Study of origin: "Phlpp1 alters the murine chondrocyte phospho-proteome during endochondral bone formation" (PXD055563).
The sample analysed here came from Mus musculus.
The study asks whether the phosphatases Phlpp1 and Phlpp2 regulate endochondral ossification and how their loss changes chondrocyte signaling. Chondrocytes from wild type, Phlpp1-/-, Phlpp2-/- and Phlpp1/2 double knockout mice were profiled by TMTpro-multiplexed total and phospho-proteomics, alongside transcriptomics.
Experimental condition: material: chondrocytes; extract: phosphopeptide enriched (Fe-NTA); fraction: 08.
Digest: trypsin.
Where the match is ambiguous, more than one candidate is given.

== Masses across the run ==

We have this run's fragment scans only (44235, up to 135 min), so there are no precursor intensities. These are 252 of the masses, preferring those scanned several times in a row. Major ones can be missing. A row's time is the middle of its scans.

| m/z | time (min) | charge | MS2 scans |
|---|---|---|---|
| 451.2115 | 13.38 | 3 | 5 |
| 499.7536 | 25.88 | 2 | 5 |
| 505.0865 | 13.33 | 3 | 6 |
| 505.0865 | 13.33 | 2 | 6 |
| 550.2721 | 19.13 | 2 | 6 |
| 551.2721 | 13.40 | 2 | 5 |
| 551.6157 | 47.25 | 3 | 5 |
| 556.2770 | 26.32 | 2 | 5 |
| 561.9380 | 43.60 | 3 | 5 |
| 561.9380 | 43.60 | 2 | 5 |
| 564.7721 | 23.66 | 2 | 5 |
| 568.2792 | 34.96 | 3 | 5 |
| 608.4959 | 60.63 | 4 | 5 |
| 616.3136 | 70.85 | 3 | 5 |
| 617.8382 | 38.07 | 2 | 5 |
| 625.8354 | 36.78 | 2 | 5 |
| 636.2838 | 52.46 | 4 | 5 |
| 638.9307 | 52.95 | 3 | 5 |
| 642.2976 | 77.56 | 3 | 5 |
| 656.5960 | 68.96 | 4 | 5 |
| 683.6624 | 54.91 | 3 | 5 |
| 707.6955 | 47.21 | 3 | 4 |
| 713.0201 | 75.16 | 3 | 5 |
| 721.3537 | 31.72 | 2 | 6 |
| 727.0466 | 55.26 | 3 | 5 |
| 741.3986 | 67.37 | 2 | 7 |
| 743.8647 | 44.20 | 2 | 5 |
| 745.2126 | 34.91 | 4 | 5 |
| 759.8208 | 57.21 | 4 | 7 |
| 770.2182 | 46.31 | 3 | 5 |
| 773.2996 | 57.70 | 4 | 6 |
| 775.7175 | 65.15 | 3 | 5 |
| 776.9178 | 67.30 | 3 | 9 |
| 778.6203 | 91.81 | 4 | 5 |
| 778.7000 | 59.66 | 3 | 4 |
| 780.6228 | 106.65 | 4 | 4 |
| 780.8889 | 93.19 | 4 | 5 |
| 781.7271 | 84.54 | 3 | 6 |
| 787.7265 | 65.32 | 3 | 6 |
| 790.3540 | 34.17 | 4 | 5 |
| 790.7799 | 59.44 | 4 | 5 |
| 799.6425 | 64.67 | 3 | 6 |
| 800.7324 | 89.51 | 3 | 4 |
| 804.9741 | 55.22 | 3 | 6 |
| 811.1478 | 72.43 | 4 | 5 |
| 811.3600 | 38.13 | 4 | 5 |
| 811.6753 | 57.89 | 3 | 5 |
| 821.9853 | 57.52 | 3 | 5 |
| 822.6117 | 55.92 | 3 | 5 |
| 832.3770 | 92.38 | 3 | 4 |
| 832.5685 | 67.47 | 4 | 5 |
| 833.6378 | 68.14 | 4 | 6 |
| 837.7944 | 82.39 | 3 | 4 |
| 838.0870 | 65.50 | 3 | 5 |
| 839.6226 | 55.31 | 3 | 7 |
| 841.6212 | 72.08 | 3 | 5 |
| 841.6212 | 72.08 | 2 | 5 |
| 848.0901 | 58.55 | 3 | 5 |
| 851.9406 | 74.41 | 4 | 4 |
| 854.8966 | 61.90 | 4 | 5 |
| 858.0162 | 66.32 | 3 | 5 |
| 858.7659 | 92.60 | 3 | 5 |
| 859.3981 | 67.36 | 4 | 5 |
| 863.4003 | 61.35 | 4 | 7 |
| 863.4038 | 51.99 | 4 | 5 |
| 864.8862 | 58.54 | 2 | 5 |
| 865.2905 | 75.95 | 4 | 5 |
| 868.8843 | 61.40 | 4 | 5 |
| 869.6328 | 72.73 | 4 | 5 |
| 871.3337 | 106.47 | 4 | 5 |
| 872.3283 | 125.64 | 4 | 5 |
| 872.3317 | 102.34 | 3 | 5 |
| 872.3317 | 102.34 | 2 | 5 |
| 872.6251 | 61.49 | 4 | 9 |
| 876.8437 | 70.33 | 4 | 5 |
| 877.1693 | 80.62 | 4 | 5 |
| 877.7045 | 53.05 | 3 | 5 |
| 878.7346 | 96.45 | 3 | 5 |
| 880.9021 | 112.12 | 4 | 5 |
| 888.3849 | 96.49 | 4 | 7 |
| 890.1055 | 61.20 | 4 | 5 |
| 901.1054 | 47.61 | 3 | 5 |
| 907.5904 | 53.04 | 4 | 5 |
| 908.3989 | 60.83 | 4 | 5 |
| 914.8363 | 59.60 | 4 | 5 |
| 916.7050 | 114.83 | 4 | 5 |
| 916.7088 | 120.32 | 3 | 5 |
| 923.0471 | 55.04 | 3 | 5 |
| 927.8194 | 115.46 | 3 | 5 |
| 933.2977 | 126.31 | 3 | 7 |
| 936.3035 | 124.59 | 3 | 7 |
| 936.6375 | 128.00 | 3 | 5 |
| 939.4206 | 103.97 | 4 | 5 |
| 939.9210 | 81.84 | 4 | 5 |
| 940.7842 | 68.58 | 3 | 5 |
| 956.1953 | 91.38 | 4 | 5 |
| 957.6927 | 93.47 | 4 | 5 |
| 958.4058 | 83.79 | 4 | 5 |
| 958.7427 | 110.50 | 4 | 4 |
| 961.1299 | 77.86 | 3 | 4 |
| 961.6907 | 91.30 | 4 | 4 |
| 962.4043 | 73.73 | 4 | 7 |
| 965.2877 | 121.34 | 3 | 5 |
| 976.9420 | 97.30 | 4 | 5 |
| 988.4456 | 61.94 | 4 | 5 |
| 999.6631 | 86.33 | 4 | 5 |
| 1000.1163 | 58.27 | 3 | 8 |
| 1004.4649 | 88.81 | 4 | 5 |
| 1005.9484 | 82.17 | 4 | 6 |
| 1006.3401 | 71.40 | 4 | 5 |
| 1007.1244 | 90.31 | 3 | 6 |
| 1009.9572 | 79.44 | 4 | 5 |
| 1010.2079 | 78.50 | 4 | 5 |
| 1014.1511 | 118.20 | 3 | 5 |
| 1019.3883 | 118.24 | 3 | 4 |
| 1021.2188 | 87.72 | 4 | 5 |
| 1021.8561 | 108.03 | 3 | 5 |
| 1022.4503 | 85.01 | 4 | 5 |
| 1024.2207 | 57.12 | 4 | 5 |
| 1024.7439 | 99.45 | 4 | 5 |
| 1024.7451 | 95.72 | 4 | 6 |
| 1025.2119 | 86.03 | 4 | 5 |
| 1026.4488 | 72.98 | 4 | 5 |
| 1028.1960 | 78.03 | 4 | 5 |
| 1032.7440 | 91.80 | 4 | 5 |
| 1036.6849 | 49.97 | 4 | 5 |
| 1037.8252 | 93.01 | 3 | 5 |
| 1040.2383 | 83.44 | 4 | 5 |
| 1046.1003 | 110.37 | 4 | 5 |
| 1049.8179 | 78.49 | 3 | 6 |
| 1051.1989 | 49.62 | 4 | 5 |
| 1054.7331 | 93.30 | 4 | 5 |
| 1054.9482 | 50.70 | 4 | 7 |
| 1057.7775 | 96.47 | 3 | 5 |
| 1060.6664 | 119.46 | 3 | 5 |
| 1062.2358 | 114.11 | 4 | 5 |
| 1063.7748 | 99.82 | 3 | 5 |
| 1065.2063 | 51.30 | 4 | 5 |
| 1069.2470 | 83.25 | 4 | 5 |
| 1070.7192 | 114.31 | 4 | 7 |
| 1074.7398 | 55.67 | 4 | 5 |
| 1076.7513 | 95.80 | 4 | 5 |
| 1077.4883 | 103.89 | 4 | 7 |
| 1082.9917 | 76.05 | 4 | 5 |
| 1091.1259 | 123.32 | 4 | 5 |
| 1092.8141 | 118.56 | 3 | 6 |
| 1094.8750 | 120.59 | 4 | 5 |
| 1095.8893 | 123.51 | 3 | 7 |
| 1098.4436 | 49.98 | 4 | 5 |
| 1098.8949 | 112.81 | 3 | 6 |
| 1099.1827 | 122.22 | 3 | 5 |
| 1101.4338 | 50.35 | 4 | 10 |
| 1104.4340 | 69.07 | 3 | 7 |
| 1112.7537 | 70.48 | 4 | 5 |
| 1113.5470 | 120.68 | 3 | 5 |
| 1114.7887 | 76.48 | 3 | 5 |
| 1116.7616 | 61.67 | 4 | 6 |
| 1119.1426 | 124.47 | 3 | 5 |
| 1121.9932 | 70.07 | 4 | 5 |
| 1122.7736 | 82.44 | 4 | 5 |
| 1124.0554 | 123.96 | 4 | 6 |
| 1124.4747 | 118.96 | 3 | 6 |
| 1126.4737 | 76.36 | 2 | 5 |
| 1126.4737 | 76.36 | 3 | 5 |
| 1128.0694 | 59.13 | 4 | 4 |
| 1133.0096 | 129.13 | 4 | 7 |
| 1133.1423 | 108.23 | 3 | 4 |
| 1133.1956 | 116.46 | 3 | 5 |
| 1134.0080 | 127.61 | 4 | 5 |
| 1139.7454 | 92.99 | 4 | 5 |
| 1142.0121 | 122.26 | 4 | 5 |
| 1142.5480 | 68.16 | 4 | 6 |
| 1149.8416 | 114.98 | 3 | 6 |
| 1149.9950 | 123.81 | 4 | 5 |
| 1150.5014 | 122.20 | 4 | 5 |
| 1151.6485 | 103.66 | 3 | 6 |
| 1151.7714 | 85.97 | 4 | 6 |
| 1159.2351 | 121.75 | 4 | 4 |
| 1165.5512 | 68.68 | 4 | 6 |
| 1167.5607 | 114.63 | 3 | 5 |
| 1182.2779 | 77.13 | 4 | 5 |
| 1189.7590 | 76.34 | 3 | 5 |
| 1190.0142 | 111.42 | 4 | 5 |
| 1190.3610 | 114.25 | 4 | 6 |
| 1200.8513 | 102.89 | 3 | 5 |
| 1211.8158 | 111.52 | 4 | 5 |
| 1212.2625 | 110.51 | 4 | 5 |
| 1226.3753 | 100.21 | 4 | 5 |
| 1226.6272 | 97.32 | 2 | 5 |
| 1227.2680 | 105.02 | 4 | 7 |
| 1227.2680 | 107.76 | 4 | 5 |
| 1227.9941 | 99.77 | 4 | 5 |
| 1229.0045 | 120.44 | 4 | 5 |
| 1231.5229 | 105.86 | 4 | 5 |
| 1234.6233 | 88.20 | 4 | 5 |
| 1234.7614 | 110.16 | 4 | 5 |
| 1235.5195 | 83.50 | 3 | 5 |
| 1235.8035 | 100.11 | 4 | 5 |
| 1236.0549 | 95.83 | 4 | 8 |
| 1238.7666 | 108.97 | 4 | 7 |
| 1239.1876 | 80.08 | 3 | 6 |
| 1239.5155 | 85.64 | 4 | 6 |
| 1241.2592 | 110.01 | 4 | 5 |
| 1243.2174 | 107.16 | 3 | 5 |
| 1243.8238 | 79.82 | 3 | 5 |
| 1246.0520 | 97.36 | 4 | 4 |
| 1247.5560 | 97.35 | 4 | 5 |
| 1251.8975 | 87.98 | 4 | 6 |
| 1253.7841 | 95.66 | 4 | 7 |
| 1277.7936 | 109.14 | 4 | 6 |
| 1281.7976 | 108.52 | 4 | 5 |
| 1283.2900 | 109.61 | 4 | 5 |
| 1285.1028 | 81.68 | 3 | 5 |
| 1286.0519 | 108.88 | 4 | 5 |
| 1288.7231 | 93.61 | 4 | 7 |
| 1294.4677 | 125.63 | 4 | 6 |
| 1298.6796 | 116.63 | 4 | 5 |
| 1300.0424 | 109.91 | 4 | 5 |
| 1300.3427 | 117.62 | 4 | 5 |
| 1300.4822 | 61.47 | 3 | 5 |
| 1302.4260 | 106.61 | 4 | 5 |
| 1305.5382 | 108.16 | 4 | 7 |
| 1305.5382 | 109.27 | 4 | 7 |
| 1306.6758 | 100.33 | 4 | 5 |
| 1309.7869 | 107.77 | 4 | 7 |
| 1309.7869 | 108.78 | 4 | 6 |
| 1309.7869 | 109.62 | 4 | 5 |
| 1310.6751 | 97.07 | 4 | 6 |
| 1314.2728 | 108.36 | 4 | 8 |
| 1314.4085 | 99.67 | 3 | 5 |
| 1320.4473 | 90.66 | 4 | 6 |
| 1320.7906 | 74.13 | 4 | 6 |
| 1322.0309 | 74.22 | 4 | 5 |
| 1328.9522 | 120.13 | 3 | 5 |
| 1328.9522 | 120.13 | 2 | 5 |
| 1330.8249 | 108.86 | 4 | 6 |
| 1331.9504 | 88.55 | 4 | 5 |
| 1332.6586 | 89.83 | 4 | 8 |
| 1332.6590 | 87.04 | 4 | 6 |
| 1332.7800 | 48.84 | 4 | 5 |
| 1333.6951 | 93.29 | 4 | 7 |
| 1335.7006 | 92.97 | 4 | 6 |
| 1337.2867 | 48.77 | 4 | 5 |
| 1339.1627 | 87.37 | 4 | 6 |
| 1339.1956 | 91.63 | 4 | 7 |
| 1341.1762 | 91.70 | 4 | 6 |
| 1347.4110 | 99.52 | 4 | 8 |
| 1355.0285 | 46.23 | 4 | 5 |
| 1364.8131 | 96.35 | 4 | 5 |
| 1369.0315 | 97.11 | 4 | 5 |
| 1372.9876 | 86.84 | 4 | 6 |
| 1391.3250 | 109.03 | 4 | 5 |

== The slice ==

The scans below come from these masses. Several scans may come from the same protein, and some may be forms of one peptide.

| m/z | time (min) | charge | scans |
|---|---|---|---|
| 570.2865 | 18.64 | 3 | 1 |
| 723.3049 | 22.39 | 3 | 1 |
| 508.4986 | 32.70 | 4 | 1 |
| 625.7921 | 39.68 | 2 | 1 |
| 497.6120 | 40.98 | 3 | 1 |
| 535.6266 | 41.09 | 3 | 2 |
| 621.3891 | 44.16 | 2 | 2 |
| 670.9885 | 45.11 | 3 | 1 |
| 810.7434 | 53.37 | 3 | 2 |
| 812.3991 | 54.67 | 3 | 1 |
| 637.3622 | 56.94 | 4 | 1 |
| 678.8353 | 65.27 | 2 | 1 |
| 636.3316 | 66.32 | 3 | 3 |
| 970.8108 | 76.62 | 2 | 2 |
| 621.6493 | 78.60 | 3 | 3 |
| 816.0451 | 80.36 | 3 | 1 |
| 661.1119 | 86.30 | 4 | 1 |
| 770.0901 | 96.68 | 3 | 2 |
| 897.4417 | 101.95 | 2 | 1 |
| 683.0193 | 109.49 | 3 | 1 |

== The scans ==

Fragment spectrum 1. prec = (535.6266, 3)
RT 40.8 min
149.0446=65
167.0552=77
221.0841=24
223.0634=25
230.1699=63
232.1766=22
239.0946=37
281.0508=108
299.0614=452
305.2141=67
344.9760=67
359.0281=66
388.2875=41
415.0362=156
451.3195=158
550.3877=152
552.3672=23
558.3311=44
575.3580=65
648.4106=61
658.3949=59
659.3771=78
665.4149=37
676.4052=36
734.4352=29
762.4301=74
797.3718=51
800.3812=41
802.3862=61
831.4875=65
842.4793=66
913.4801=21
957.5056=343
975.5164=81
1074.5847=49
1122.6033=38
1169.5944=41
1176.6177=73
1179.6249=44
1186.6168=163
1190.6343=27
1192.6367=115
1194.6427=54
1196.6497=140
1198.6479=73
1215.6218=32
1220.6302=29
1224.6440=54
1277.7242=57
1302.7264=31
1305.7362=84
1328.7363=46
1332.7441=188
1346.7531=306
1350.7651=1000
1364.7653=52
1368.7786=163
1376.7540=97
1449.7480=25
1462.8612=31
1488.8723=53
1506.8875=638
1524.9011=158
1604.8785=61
Fragment annotation:
305.21,cleaved tag
451.32,y(1)
550.39,y(2)
558.33,b(2)-NH3
575.36,b(2)
648.41,a(3)
658.39,b(3)-H2O
659.38,b(3)-NH3
665.41,y(3)
676.41,b(3)
734.44,y(4)-H3PO4
831.49,y(5)-H3PO4
842.48,b(5)-H3PO4
957.51,b(6)-H3PO4
1169.59,y(7)-NH3
1186.62,y(7)
Likeliest peptide: (tmtpro)-NRTPS(ph)DVK(tmtpro) (prob. 99%)

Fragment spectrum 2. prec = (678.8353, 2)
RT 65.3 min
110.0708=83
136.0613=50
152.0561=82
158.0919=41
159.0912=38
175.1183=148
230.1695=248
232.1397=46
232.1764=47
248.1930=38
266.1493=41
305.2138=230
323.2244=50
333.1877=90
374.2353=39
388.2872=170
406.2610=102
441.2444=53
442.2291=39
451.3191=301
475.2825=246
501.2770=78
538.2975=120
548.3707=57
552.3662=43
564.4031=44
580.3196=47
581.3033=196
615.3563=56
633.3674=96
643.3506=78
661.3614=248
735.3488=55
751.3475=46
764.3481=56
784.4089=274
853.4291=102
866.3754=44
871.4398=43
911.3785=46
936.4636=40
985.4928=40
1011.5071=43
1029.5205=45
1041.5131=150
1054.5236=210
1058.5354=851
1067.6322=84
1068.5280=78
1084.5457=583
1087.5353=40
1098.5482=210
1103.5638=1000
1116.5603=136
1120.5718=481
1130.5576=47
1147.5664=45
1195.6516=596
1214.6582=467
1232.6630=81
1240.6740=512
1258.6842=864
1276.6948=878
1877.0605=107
Fragment annotation:
158.09,y(1)-NH3
159.09,imm W
175.12,y(1)
232.14,y(2)
305.21,cleaved tag
333.19,y(3)
406.26,b(1)
475.28,b(2)-H3PO4
501.28,y(5)
580.32,y(6)-H2O
581.30,y(6)-NH3
661.36,b(3)-H3PO4
784.41,y(7)
853.43,y(8)-H3PO4
Likeliest peptide: (tmtpro)-TS(ph)WPPATGR (prob. 85%)

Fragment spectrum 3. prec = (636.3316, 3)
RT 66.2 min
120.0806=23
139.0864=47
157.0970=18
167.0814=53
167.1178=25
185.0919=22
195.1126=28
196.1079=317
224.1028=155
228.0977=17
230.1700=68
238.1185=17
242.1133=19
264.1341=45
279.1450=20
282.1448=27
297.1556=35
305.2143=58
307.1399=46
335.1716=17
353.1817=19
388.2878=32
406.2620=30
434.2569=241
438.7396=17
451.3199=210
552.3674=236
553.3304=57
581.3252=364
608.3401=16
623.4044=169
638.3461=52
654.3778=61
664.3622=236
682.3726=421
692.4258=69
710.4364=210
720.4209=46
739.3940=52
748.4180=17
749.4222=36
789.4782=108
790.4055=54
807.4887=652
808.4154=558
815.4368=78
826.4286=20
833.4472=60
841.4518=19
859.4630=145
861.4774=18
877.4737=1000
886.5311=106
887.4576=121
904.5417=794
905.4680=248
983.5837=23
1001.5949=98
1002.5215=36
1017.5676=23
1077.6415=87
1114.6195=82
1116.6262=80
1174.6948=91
Fragment annotation:
120.08,imm F
157.10,internal PS-CO
167.08,internal PS-H2O
167.12,internal PP-CO
185.09,internal PS
195.11,internal PP
264.13,internal PPS-H2O
282.14,internal PPS
305.21,cleaved tag
353.18,internal PPSA
406.26,a(1)
434.26,b(1)
451.32,y(1)
552.37,y(2)
553.33,a(2)
581.33,b(2)
623.40,y(3)
654.38,a(3)
664.36,b(3)-H2O
682.37,b(3)
692.43,y(4)-H2O
710.44,y(4)
739.39,b(4)
789.48,y(5)-H2O
807.49,y(5)
808.42,b(5)-H3PO4
886.53,y(6)-H2O
904.54,y(6)
905.47,b(6)-H3PO4
983.58,y(7)-H2O
1001.59,y(7)
1002.52,b(7)-H3PO4
Likeliest peptide: (tmtpro)-EFTGS(ph)PPPSATK(tmtpro) (prob. 99%)

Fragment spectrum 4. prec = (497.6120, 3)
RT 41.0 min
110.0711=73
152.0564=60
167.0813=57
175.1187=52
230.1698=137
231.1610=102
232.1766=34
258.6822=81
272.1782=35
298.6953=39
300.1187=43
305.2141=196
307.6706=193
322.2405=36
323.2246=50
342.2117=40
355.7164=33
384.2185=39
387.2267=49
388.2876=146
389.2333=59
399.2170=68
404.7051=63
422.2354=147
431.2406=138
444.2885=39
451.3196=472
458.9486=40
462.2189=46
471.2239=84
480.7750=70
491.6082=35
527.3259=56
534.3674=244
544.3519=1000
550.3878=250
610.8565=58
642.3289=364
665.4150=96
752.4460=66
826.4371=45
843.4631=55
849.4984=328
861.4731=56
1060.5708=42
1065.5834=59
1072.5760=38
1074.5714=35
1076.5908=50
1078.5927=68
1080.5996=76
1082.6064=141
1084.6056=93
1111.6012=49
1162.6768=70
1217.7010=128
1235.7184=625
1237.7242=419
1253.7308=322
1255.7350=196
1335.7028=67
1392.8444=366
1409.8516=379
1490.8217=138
Relative to scan 1, the neutral mass is about 114.04 Da lighter. Shared peaks include that scan's y(1), y(2) and y(3).
Fragment annotation:
231.16,b(1)^2
300.12,internal PSD
305.21,cleaved tag
404.71,b(4)-H2O^2
422.24,b(5)-H3PO4^2
451.32,y(1)
462.22,b(5)-H2O^2
471.22,b(5)^2
491.61,precursor-H2O^3
544.35,b(2)-H3PO4
550.39,y(2)
642.33,b(2)
665.42,y(3)
752.45,y(4)
843.46,b(5)-H3PO4
849.50,y(5)
1490.82,precursor
Likeliest peptide: (tmtpro)-RT(ph)PSDVK(tmtpro) (prob. 99%)

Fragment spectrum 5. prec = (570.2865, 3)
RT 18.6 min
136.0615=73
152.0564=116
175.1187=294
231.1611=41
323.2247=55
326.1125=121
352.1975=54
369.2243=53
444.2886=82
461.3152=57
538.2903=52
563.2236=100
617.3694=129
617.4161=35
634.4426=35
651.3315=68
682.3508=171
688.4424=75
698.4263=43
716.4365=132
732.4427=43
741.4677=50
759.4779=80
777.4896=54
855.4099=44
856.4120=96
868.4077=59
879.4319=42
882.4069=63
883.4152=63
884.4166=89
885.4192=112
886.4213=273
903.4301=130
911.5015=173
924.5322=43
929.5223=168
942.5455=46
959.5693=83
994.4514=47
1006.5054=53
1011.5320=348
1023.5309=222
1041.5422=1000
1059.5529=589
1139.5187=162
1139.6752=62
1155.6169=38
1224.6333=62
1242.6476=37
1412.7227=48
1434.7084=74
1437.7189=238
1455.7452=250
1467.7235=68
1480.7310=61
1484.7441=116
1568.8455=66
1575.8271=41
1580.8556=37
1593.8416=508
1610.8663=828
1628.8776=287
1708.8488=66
Fragment annotation:
175.12,y(1)
231.16,b(1)^2
352.20,y(3)-NH3
369.22,y(3)
461.32,b(1)
617.42,b(2)
682.35,y(6)
732.44,b(3)
879.43,y(8)-H3PO4
929.52,b(5)-H3PO4
994.45,y(9)-H3PO4
1155.62,b(7)-H3PO4
1242.65,b(8)-H3PO4
1708.85,precursor
Likeliest peptide: (tmtpro)-RRDQS(ph)PESPPR (prob. 90%)

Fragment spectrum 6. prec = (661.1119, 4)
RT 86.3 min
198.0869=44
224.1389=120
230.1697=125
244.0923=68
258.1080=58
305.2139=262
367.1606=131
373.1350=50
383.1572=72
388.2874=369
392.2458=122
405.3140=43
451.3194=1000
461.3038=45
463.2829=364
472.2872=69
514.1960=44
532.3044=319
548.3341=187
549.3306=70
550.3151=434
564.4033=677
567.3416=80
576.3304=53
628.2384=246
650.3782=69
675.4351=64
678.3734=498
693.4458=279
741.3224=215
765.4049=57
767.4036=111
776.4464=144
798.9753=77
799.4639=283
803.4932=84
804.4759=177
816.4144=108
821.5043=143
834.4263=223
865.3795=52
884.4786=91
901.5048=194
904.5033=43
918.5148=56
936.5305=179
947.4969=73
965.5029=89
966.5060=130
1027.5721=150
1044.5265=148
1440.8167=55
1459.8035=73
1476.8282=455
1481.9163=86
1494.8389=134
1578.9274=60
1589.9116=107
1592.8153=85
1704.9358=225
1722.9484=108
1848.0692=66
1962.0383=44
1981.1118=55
Fragment annotation:
244.09,internal DQ
258.11,internal QE
305.21,cleaved tag
373.14,internal DQE
392.25,b(1)
451.32,y(1)
463.28,b(2)
532.30,b(3)-H2O
548.33,internal DK(tmtpro)
550.32,b(3)
564.40,y(2)
650.38,a(4)
675.44,y(3)-H2O
678.37,b(4)
693.45,y(3)
765.40,b(5)
776.45,internal DK(tmtpro)LD
798.98,y(8)^2
803.49,y(4)-H2O
804.48,y(4)-NH3
821.50,y(4)
834.43,b(6)-H3PO4
918.51,y(5)-H2O
936.53,y(5)
1481.92,y(7)
1494.84,b(9)-H3PO4
1578.93,y(8)-H2O
1592.82,b(9)
1722.95,b(11)-H3PO4
Likeliest peptide: (tmtpro)-SASQSS(ph)LDK(tmtpro)LDQELK(tmtpro) (prob. 95%); or (tmtpro)-SASQS(ph)SLDK(tmtpro)LDQELK(tmtpro) (prob. 5%)
Same sequence; the site is what is uncertain.

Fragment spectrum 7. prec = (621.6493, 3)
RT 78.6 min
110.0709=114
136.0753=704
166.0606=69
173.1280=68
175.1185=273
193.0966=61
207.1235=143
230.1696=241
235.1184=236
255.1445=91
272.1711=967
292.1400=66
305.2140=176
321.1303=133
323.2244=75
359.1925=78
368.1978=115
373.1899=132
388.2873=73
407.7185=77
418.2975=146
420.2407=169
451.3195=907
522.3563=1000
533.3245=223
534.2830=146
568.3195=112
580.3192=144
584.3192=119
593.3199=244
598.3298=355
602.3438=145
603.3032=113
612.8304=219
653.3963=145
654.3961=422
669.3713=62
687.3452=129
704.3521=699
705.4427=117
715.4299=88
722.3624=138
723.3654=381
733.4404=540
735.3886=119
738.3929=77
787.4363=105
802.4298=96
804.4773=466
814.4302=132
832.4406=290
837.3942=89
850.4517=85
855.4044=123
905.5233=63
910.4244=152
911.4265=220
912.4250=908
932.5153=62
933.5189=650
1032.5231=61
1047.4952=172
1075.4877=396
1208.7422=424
Fragment annotation:
110.07,imm H
175.12,y(1)
255.14,y(2)-NH3
272.17,y(2)
292.14,internal PHG
305.21,cleaved tag
368.20,y(7)-H3PO4^2
418.30,b(1)
533.32,b(2)
584.32,b(8)^2
598.33,y(6)-H3PO4
602.34,b(3)-H2O
612.83,b(9)^2
669.37,b(10)^2
705.44,a(4)
715.43,b(4)-H2O
733.44,b(4)
735.39,y(7)-H3PO4
804.48,b(5)
832.44,y(8)-H3PO4
905.52,a(6)
933.52,b(6)
1032.52,y(10)-H3PO4
Likeliest peptide: (tmtpro)-LDSLAEPHGLSS(ph)PR (prob. 90%); or (tmtpro)-LDSLAEPHGLS(ph)SPR (prob. 5%)
Same sequence; the site is what is uncertain.

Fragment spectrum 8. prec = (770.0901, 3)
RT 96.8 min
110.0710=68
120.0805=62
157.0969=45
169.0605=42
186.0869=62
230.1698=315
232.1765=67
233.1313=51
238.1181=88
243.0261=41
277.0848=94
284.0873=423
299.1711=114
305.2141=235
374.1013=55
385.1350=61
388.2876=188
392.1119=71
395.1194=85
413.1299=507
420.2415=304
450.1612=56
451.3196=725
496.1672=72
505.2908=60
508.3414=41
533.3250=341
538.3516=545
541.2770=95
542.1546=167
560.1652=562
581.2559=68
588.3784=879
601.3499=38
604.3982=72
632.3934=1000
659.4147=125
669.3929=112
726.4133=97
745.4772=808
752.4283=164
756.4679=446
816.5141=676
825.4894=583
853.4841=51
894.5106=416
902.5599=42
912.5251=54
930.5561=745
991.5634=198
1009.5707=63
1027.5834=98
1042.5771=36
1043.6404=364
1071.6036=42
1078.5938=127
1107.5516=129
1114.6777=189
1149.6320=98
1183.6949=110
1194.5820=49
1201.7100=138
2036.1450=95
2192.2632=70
Fragment annotation:
110.07,imm H
186.09,internal AN
299.17,internal LAN
305.21,cleaved tag
420.24,b(1)
451.32,y(1)
505.29,y(7)-H3PO4^2
533.33,b(2)
588.38,y(2)
604.40,a(3)
632.39,b(3)
659.41,y(3)
745.48,b(4)
756.47,y(4)
816.51,b(5)
825.49,y(5)-H3PO4
902.56,a(6)
912.53,y(6)-H3PO4
930.56,b(6)
1009.57,y(7)-H3PO4
1043.64,b(7)
1107.55,y(7)
1114.68,b(8)
1183.69,b(9)-H2O
1194.58,y(8)
1201.71,b(9)
Likeliest peptide: (tmtpro)-DLVLANLASPSS(ph)PAHK(tmtpro) (prob. 95%); or (tmtpro)-DLVLANLASPS(ph)SPAHK(tmtpro) (prob. 5%)
Same sequence; the site is what is uncertain.

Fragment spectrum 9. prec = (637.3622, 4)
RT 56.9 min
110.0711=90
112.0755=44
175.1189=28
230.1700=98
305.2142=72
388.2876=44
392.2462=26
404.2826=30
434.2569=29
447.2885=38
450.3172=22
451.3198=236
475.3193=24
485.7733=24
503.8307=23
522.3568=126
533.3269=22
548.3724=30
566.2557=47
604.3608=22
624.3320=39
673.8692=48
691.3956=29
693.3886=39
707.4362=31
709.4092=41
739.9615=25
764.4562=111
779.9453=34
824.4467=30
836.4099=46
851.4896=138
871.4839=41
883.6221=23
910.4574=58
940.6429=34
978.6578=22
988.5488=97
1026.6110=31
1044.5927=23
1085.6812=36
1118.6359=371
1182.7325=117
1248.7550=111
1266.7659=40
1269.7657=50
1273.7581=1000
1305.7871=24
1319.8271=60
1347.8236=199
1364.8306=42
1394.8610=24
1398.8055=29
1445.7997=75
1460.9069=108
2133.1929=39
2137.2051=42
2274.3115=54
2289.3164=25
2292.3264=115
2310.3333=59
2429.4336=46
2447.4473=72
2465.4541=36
Fragment annotation:
110.07,imm H
305.21,cleaved tag
392.25,b(1)
447.29,b(3)-H3PO4^2
451.32,y(1)
485.77,y(7)-H2O^2
503.83,b(4)-H3PO4^2
522.36,y(2)
673.87,b(7)^2
707.44,y(4)
764.46,y(5)
779.95,b(9)^2
851.49,y(6)
988.55,y(7)
1248.76,b(7)-H3PO4
1347.82,b(8)-H3PO4
1445.80,b(8)
1460.91,b(9)-H3PO4
Likeliest peptide: (tmtpro)-SK(tmtpro)S(ph)IQGGVIHSGGQAK(tmtpro) (prob. 95%)

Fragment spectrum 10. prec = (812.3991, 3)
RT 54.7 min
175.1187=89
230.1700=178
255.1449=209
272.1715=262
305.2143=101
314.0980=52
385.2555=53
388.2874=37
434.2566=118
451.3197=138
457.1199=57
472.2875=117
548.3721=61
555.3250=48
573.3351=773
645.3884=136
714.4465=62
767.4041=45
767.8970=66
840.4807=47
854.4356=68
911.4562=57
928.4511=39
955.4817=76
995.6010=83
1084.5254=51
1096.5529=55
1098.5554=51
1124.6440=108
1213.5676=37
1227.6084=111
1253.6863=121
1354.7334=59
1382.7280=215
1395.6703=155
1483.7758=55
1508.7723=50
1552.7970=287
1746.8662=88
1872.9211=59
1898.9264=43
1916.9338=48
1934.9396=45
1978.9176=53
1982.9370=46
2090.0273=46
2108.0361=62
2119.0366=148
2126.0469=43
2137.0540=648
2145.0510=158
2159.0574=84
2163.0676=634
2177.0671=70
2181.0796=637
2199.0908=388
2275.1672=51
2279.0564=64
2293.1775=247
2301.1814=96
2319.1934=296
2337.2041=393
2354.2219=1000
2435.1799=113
Fragment annotation:
175.12,y(1)
255.14,y(2)-NH3
272.17,y(2)
305.21,cleaved tag
385.26,y(3)
434.26,b(1)
472.29,y(4)
555.33,y(5)-H2O
573.34,y(5)
767.40,y(7)-H2O
854.44,y(8)-H3PO4
955.48,y(9)-H3PO4
995.60,b(3)
1084.53,y(10)-H3PO4
1124.64,b(4)
1213.57,y(11)-H3PO4
1253.69,b(5)
1354.73,a(6)
1382.73,b(6)
1483.78,b(7)
1552.80,b(8)-H3PO4
2435.18,precursor
Likeliest peptide: (tmtpro)-EK(tmtpro)EEEETS(ph)PDTSIPR (prob. 98%)

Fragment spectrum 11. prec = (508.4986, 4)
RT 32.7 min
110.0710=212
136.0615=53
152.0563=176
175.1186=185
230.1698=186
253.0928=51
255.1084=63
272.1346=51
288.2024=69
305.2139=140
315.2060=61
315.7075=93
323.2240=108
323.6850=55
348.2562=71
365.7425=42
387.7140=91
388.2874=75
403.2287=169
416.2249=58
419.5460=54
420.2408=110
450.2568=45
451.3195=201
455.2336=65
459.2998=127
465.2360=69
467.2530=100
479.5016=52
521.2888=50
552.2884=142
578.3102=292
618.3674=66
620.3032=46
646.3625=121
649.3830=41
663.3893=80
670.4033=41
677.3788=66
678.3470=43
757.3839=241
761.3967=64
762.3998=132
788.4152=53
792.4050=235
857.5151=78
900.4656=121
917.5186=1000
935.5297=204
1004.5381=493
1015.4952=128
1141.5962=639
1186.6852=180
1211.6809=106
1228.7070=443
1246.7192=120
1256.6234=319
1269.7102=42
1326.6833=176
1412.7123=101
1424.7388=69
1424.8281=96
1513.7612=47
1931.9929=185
Fragment annotation:
110.07,imm H
175.12,y(1)
253.09,internal DH
272.13,y(2)-NH3
305.21,cleaved tag
403.23,y(7)-H3PO4^2
420.24,b(1)
455.23,y(4)-H3PO4
465.24,b(6)^2
467.25,y(8)-H3PO4^2
521.29,b(2)
552.29,y(5)-H3PO4
578.31,b(3)
649.38,a(4)
677.38,b(4)
678.35,y(12)-H3PO4^2
757.38,y(14)-H3PO4^2
788.42,b(12)^2
792.41,b(5)
1004.54,y(9)-H3PO4
1141.60,y(10)-H3PO4
1256.62,y(11)-H3PO4
1412.71,y(13)-H3PO4
1513.76,y(14)-H3PO4
Likeliest peptide: (tmtpro)-DTGVDHAQPRPPS(ph)NR (prob. 99%)

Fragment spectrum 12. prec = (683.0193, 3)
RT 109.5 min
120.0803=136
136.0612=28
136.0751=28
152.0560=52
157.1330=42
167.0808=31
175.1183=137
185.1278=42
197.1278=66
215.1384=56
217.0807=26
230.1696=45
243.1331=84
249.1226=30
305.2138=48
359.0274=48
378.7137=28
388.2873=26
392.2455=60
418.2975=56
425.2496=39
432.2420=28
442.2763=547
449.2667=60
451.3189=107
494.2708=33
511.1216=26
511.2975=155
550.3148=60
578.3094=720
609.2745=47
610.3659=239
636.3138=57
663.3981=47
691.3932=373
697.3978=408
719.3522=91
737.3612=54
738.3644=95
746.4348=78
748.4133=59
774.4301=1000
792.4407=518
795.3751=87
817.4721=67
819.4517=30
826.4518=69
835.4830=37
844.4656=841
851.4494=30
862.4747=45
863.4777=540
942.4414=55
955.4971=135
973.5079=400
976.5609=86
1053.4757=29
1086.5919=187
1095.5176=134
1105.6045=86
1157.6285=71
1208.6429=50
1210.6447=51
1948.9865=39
Fragment annotation:
120.08,imm F
157.13,internal AL-CO
175.12,y(1)
185.13,internal AL
197.13,internal LT-H2O
215.14,internal LT
243.13,internal EL
305.21,cleaved tag
392.25,b(1)
425.25,y(4)-NH3
442.28,y(4)
449.27,b(2)
511.30,y(5)-H3PO4
550.31,a(3)
578.31,b(3)
609.27,y(5)
610.37,y(6)-H3PO4
663.40,a(4)
691.39,b(4)
697.40,y(7)-H3PO4
774.43,b(5)-H2O
792.44,b(5)
795.38,y(7)
835.48,a(6)
844.47,y(8)-H3PO4
863.48,b(6)
942.44,y(8)
973.51,y(9)-H3PO4
976.56,b(7)
1053.48,y(9)-H2O
1086.59,y(10)-H3PO4
1105.60,b(8)
1157.63,y(11)-H3PO4
Likeliest peptide: (tmtpro)-SGELTALEFSVS(ph)PGLR (prob. 99%)

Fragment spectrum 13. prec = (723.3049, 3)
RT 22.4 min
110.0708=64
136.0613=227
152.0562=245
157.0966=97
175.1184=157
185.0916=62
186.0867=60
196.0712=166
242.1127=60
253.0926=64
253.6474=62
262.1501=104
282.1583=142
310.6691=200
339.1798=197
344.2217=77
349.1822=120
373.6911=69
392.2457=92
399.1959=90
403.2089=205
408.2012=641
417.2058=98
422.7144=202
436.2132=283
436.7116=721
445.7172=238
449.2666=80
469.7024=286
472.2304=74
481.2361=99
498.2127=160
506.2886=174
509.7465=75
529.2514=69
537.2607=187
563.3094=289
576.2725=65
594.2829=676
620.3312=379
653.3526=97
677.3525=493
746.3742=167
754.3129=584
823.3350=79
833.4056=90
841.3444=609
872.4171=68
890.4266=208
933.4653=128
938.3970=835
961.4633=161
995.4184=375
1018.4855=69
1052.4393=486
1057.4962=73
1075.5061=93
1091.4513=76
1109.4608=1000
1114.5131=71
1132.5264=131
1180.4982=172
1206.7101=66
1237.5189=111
Fragment annotation:
157.10,internal PS-CO
175.12,y(1)
185.09,internal PS
186.09,internal GAG
242.11,internal GPS
262.15,y(2)
349.18,y(3)
392.25,b(1)
436.21,y(4)
449.27,b(2)
469.70,y(9)^2
498.21,y(10)^2
506.29,b(3)
537.26,y(5)
563.31,b(4)
576.27,y(6)-H2O
594.28,y(6)
620.33,b(5)
677.35,b(6)
746.37,b(7)-H3PO4
754.31,y(7)
823.34,y(8)-H2O
833.41,b(8)-H3PO4
841.34,y(8)
890.43,b(9)-H3PO4
938.40,y(9)
961.46,b(10)-H3PO4
995.42,y(10)
1018.49,b(11)-H3PO4
1052.44,y(11)
1075.51,b(12)-H3PO4
1091.45,y(12)-H2O
1109.46,y(12)
1132.53,b(13)-H3PO4
1180.50,y(13)
1237.52,y(14)
Likeliest peptide: (tmtpro)-SGGGGGS(ph)SGAGGGPSC(cam)GTSSSR (prob. 85%); or (tmtpro)-SGGGGGSS(ph)GAGGGPSC(cam)GTSSSR (prob. 15%)
Same sequence; the site is what is uncertain.

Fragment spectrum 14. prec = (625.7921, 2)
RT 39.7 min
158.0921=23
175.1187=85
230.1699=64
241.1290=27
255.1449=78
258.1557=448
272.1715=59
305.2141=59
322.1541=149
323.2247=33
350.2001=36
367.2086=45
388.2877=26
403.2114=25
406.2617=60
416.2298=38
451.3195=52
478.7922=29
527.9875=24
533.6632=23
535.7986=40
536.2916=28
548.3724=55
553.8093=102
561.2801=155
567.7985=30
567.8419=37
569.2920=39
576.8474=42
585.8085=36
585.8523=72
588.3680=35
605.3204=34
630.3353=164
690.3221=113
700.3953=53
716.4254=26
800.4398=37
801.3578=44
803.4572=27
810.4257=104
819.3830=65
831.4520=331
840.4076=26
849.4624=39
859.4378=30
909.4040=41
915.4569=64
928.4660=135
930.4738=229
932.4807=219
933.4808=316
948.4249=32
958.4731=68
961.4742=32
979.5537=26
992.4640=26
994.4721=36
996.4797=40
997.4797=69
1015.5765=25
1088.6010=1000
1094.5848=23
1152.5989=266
Fragment annotation:
158.09,y(1)-NH3
175.12,y(1)
258.16,y(2)-CH4SO
305.21,cleaved tag
322.15,y(2)
406.26,b(1)
588.37,b(3)-H3PO4
716.43,b(4)-H3PO4
831.45,b(5)-H3PO4
Likeliest peptide: (tmtpro)-TLS(ph)QDM(ox)R (prob. 90%)

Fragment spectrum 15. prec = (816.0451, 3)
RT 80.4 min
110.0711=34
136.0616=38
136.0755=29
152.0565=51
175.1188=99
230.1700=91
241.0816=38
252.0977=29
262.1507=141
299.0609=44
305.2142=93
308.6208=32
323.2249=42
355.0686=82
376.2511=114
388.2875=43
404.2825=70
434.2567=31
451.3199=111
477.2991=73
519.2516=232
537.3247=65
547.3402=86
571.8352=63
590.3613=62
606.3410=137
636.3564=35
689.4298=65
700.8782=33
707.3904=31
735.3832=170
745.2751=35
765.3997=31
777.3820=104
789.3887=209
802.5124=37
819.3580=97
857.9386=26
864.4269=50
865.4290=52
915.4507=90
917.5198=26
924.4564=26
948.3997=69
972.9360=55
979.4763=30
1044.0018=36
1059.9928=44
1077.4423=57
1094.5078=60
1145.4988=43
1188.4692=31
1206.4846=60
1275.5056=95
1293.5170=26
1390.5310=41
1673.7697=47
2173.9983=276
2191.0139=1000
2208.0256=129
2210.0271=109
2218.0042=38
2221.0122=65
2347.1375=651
Fragment annotation:
175.12,y(1)
262.15,y(2)
305.21,cleaved tag
404.28,b(1)
519.25,y(4)
537.32,b(6)^2
571.84,b(7)-H3PO4^2
590.36,b(2)
636.36,b(8)-H3PO4^2
689.43,b(3)
700.88,b(9)-H3PO4^2
765.40,b(10)-H3PO4^2
802.51,b(4)
819.36,y(7)
857.94,b(12)-H3PO4^2
915.45,b(13)-H3PO4^2
948.40,y(8)
972.94,y(16)-H3PO4^2
979.48,b(14)-H3PO4^2
1044.00,b(15)-H3PO4^2
1077.44,y(9)
1188.47,y(10)-H2O
1206.48,y(10)
1275.51,y(11)-H3PO4
1390.53,y(12)-H3PO4
Likeliest peptide: (tmtpro)-VWVLRDS(ph)EEEGQDQESR (prob. 99%)

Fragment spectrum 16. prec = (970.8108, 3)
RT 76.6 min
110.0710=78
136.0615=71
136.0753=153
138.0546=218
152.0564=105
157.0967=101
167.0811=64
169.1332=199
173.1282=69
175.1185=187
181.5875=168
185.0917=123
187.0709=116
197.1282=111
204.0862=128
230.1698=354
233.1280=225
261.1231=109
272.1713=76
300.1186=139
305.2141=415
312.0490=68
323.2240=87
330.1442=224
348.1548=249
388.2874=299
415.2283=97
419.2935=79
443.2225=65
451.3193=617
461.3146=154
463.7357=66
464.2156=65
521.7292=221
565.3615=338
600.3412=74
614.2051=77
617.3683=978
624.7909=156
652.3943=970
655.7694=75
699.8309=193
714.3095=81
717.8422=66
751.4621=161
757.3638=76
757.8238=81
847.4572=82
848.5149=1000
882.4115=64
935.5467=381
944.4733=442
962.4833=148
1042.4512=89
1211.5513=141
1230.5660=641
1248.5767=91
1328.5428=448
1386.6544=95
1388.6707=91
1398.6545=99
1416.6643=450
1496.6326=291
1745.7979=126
Fragment annotation:
136.08,imm Y
157.10,internal SP-CO
167.08,internal SP-H2O
169.13,internal PV-CO
185.09,internal SP
197.13,internal PV
233.13,internal PY-CO
261.12,internal PY
305.21,cleaved tag
330.14,internal SPY-H2O
348.15,internal SPY
415.23,b(5)-H3PO4^2
451.32,y(1)
461.31,b(1)
464.22,b(5)^2
521.73,b(6)^2
565.36,y(2)
614.21,internal PDDGND
617.37,b(3)-H3PO4
652.39,y(3)
655.77,b(9)-H2O^2
714.31,b(10)^2
751.46,y(4)
757.36,b(12)-H3PO4^2
757.82,b(11)^2
848.51,y(5)
882.41,b(14)-H3PO4^2
935.55,y(6)
944.47,b(6)-H3PO4
1042.45,b(6)
1230.57,b(9)-H3PO4
1328.54,b(9)
1416.66,b(11)-H3PO4
1496.63,b(11)-H2O
Likeliest peptide: (tmtpro)-RSS(ph)PDDGNDVSPYSLSPVSNK(tmtpro) isolated at M+1 (prob. 85%); or (tmtpro)-RS(ph)SPDDGNDVSPYSLSPVSNK(tmtpro) isolated at M+1 (prob. 15%)
Same sequence; the site is what is uncertain.

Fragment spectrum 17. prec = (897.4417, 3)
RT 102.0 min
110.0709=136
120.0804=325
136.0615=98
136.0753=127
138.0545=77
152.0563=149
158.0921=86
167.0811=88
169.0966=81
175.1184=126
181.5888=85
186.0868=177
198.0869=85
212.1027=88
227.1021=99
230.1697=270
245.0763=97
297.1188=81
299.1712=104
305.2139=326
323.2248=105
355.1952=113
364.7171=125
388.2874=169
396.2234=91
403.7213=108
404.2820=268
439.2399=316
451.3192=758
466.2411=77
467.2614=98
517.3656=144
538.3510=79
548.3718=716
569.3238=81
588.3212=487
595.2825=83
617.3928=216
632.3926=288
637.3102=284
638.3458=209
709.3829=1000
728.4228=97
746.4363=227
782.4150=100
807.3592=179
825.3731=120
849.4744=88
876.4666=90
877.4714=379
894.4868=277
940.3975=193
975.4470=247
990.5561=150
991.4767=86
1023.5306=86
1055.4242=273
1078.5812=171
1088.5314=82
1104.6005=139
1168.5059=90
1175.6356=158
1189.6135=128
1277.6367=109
Fragment annotation:
120.08,imm F
136.08,imm Y
158.09,internal NA-CO
169.10,internal AP
186.09,internal NA
299.17,internal AIN
305.21,cleaved tag
396.22,internal PAIN
451.32,y(1)
467.26,internal PAINA
548.37,y(2)
569.32,b(2)
617.39,y(3)-H3PO4
638.35,b(3)-H3PO4
709.38,b(4)-H3PO4
746.44,y(4)-H3PO4
807.36,b(4)
877.47,b(6)-H3PO4
975.45,b(6)
990.56,b(7)-H3PO4
991.48,y(5)
1078.58,y(8)-H3PO4
1088.53,b(7)
1104.60,b(8)-H3PO4
1175.64,b(9)-H3PO4
Likeliest peptide: (tmtpro)-TYS(ph)APAINAIQGGAFES(ph)PK(tmtpro) (prob. 98%)

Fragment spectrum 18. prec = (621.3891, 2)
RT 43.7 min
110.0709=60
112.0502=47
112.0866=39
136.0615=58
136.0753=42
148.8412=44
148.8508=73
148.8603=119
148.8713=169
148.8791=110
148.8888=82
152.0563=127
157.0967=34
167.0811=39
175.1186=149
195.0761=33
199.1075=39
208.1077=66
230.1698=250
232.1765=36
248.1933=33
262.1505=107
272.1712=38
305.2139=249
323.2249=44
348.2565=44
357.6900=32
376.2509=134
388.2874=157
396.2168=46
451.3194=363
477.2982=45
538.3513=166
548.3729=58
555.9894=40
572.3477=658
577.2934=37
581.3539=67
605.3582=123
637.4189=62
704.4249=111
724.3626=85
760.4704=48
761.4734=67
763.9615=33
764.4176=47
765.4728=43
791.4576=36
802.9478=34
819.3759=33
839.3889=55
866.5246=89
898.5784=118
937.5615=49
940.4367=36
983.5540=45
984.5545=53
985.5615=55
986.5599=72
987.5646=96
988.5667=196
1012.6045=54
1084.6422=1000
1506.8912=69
Fragment annotation:
305.21,cleaved tag
348.26,a(1)
376.25,b(1)
451.32,y(1)
477.30,b(2)
538.35,y(2)
605.36,b(4)
637.42,y(3)
704.42,b(5)
765.47,y(5)
791.46,b(6)
866.52,y(6)
Likeliest peptide: (tmtpro)-ATAGVSK(tmtpro) (prob. 99%)

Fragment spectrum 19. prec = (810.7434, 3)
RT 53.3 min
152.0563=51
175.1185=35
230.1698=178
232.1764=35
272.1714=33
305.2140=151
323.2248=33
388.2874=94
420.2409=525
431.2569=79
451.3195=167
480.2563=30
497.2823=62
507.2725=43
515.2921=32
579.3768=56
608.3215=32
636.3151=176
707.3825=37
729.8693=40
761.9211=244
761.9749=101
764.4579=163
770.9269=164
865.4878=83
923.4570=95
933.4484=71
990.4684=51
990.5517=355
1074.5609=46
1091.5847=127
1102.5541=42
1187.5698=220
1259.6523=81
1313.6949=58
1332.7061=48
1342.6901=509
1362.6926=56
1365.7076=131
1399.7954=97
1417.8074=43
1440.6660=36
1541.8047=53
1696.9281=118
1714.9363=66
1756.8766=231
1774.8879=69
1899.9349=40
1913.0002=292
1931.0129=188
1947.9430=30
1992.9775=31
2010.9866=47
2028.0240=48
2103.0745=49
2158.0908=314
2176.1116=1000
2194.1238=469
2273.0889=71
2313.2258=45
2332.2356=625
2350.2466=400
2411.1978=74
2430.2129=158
Fragment annotation:
305.21,cleaved tag
420.24,b(1)
451.32,y(1)
579.38,y(2)
764.46,y(4)
990.55,y(6)
1342.69,b(10)-H3PO4
1399.80,y(10)-H2O
1417.81,y(10)
1440.67,b(10)
1696.93,y(13)-H2O
1714.94,y(13)
1913.00,y(15)-H3PO4
1992.98,y(15)-H2O
2010.99,y(15)
2430.21,precursor
Likeliest peptide: (tmtpro)-N(deam)S(ph)EPAEGLRTPEGQQK(tmtpro) (prob. 90%)

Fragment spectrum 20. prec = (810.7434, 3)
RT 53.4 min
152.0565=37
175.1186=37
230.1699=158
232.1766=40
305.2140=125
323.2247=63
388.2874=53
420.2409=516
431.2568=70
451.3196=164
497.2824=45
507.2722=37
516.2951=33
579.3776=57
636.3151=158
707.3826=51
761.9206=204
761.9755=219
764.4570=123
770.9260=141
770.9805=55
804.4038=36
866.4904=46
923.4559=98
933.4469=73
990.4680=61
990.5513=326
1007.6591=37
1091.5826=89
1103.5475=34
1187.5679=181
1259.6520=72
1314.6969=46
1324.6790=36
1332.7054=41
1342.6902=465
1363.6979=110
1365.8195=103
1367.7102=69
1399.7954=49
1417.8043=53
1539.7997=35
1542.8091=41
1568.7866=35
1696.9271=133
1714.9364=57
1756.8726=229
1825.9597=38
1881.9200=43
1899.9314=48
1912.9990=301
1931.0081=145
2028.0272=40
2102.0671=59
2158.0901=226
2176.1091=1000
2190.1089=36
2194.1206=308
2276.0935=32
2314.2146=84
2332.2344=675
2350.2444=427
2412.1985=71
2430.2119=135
Same precursor as scan 19 and at about the same time. Recurring here: scan 19's b(1), y(1), y(2), y(4), y(6), y(10) and y(13).
Fragment annotation:
305.21,cleaved tag
420.24,b(1)
451.32,y(1)
579.38,y(2)
764.46,y(4)
990.55,y(6)
1342.69,b(10)-H3PO4
1399.80,y(10)-H2O
1417.80,y(10)
1568.79,b(12)-H3PO4
1696.93,y(13)-H2O
1714.94,y(13)
1825.96,y(14)-H2O
1881.92,b(15)-H3PO4
1913.00,y(15)-H3PO4
2430.21,precursor
Likeliest peptide: (tmtpro)-N(deam)S(ph)EPAEGLRTPEGQQK(tmtpro) (prob. 90%)

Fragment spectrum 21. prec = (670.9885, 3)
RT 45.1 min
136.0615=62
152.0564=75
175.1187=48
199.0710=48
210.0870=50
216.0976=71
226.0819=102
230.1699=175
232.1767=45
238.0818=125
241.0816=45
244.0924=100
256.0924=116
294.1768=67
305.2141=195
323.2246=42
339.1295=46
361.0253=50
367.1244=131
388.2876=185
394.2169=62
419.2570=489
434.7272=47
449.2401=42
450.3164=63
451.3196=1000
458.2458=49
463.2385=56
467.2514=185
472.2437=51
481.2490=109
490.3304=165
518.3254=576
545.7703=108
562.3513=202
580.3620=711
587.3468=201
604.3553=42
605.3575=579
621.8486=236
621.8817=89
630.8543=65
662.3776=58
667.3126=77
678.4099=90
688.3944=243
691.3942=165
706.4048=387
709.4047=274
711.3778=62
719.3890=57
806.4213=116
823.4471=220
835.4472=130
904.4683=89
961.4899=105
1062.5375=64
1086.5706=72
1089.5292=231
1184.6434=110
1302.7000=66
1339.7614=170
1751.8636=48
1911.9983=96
Fragment annotation:
216.10,internal EN-CO
226.08,internal EN-H2O
244.09,internal EN
305.21,cleaved tag
419.26,b(1)
451.32,y(1)
490.33,a(2)
518.33,b(2)
562.35,y(2)-H2O
580.36,y(2)
587.35,b(3)-H2O
605.36,b(3)
678.41,a(4)
688.39,b(4)-H2O
691.39,y(3)-H2O
706.40,b(4)
709.40,y(3)
806.42,y(4)-NH3
823.45,y(4)
835.45,b(5)
904.47,b(6)-H3PO4
961.49,b(7)-H3PO4
Likeliest peptide: (tmtpro)-NVSTES(ph)GENEEK(tmtpro) (prob. 99%)

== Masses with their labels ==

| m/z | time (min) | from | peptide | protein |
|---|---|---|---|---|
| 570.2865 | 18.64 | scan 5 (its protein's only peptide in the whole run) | (tmtpro)-RRDQS(ph)PESPPR | Gnas (rests on one peptide) |
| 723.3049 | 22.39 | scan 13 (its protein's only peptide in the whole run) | (tmtpro)-SGGGGGS(ph)SGAGGGPSC(cam)GTSSSR (site uncertain) | Spcs2 (rests on one peptide) |
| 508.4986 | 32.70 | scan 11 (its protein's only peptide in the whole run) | (tmtpro)-DTGVDHAQPRPPS(ph)NR | Trim24 (rests on one peptide) |
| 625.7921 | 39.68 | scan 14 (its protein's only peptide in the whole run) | (tmtpro)-TLS(ph)QDM(ox)R | Mvb12a (rests on one peptide) |
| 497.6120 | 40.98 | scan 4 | (tmtpro)-RT(ph)PSDVK(tmtpro) | Anp32a (or a close relative) |
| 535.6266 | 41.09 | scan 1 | (tmtpro)-NRTPS(ph)DVK(tmtpro) | Anp32a (or a close relative) |
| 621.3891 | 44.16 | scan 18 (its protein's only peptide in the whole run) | (tmtpro)-ATAGVSK(tmtpro) | Ovgp1 (rests on one peptide) |
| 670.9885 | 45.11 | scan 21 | (tmtpro)-NVSTES(ph)GENEEK(tmtpro) | Spag9 |
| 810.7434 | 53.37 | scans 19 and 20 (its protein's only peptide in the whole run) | (tmtpro)-N(deam)S(ph)EPAEGLRTPEGQQK(tmtpro) | Daxx (rests on one peptide) |
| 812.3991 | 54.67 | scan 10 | (tmtpro)-EK(tmtpro)EEEETS(ph)PDTSIPR | Arhgef5 |
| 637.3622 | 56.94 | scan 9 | (tmtpro)-SK(tmtpro)S(ph)IQGGVIHSGGQAK(tmtpro) | Arhgef5 |
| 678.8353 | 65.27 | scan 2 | (tmtpro)-TS(ph)WPPATGR | Arhgef5 |
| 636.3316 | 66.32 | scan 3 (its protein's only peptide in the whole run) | (tmtpro)-EFTGS(ph)PPPSATK(tmtpro) | Tbc1d5 (rests on one peptide) |
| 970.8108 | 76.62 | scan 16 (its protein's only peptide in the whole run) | (tmtpro)-RSS(ph)PDDGNDVSPYSLSPVSNK(tmtpro) isolated at M+1 (site uncertain) | Fzr1 (rests on one peptide) |
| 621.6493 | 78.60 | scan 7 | (tmtpro)-LDSLAEPHGLSS(ph)PR (site uncertain) | Arhgef5 |
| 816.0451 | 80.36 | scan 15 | (tmtpro)-VWVLRDS(ph)EEEGQDQESR | Arhgef5 |
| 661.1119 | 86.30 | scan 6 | (tmtpro)-SASQSS(ph)LDK(tmtpro)LDQELK(tmtpro) (site uncertain) | Spag9 |
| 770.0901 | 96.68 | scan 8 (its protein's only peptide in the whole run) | (tmtpro)-DLVLANLASPSS(ph)PAHK(tmtpro) (site uncertain) | Terf2 (rests on one peptide) |
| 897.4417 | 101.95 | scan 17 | (tmtpro)-TYS(ph)APAINAIQGGAFES(ph)PK(tmtpro) | MKIAA0704 protein (Q6A012) |
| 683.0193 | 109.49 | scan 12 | (tmtpro)-SGELTALEFSVS(ph)PGLR | Arhgef5 |

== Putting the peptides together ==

- Scans 1 and 4: 2 peptides of Acidic leucine-rich nuclear phosphoprotein 32 family member A (Anp32a, O35381). These scans cover residues 13-20 of its 247 residues. Each could also come from a close relative.
- Scans 2, 7, 9, 10, 12 and 15: 6 peptides of Rho guanine nucleotide exchange factor 5 (Arhgef5, E9Q7D5). These scans cover residues 162-176, 313-329, 849-864, 882-890, 1099-1112 and 1378-1393 of its 1581 residues.
- Scans 6 and 21: 2 peptides of C-Jun-amino-terminal kinase-interacting protein 4 (Spag9, Q58A65). These scans cover residues 327-338 and 728-742 of its 1321 residues.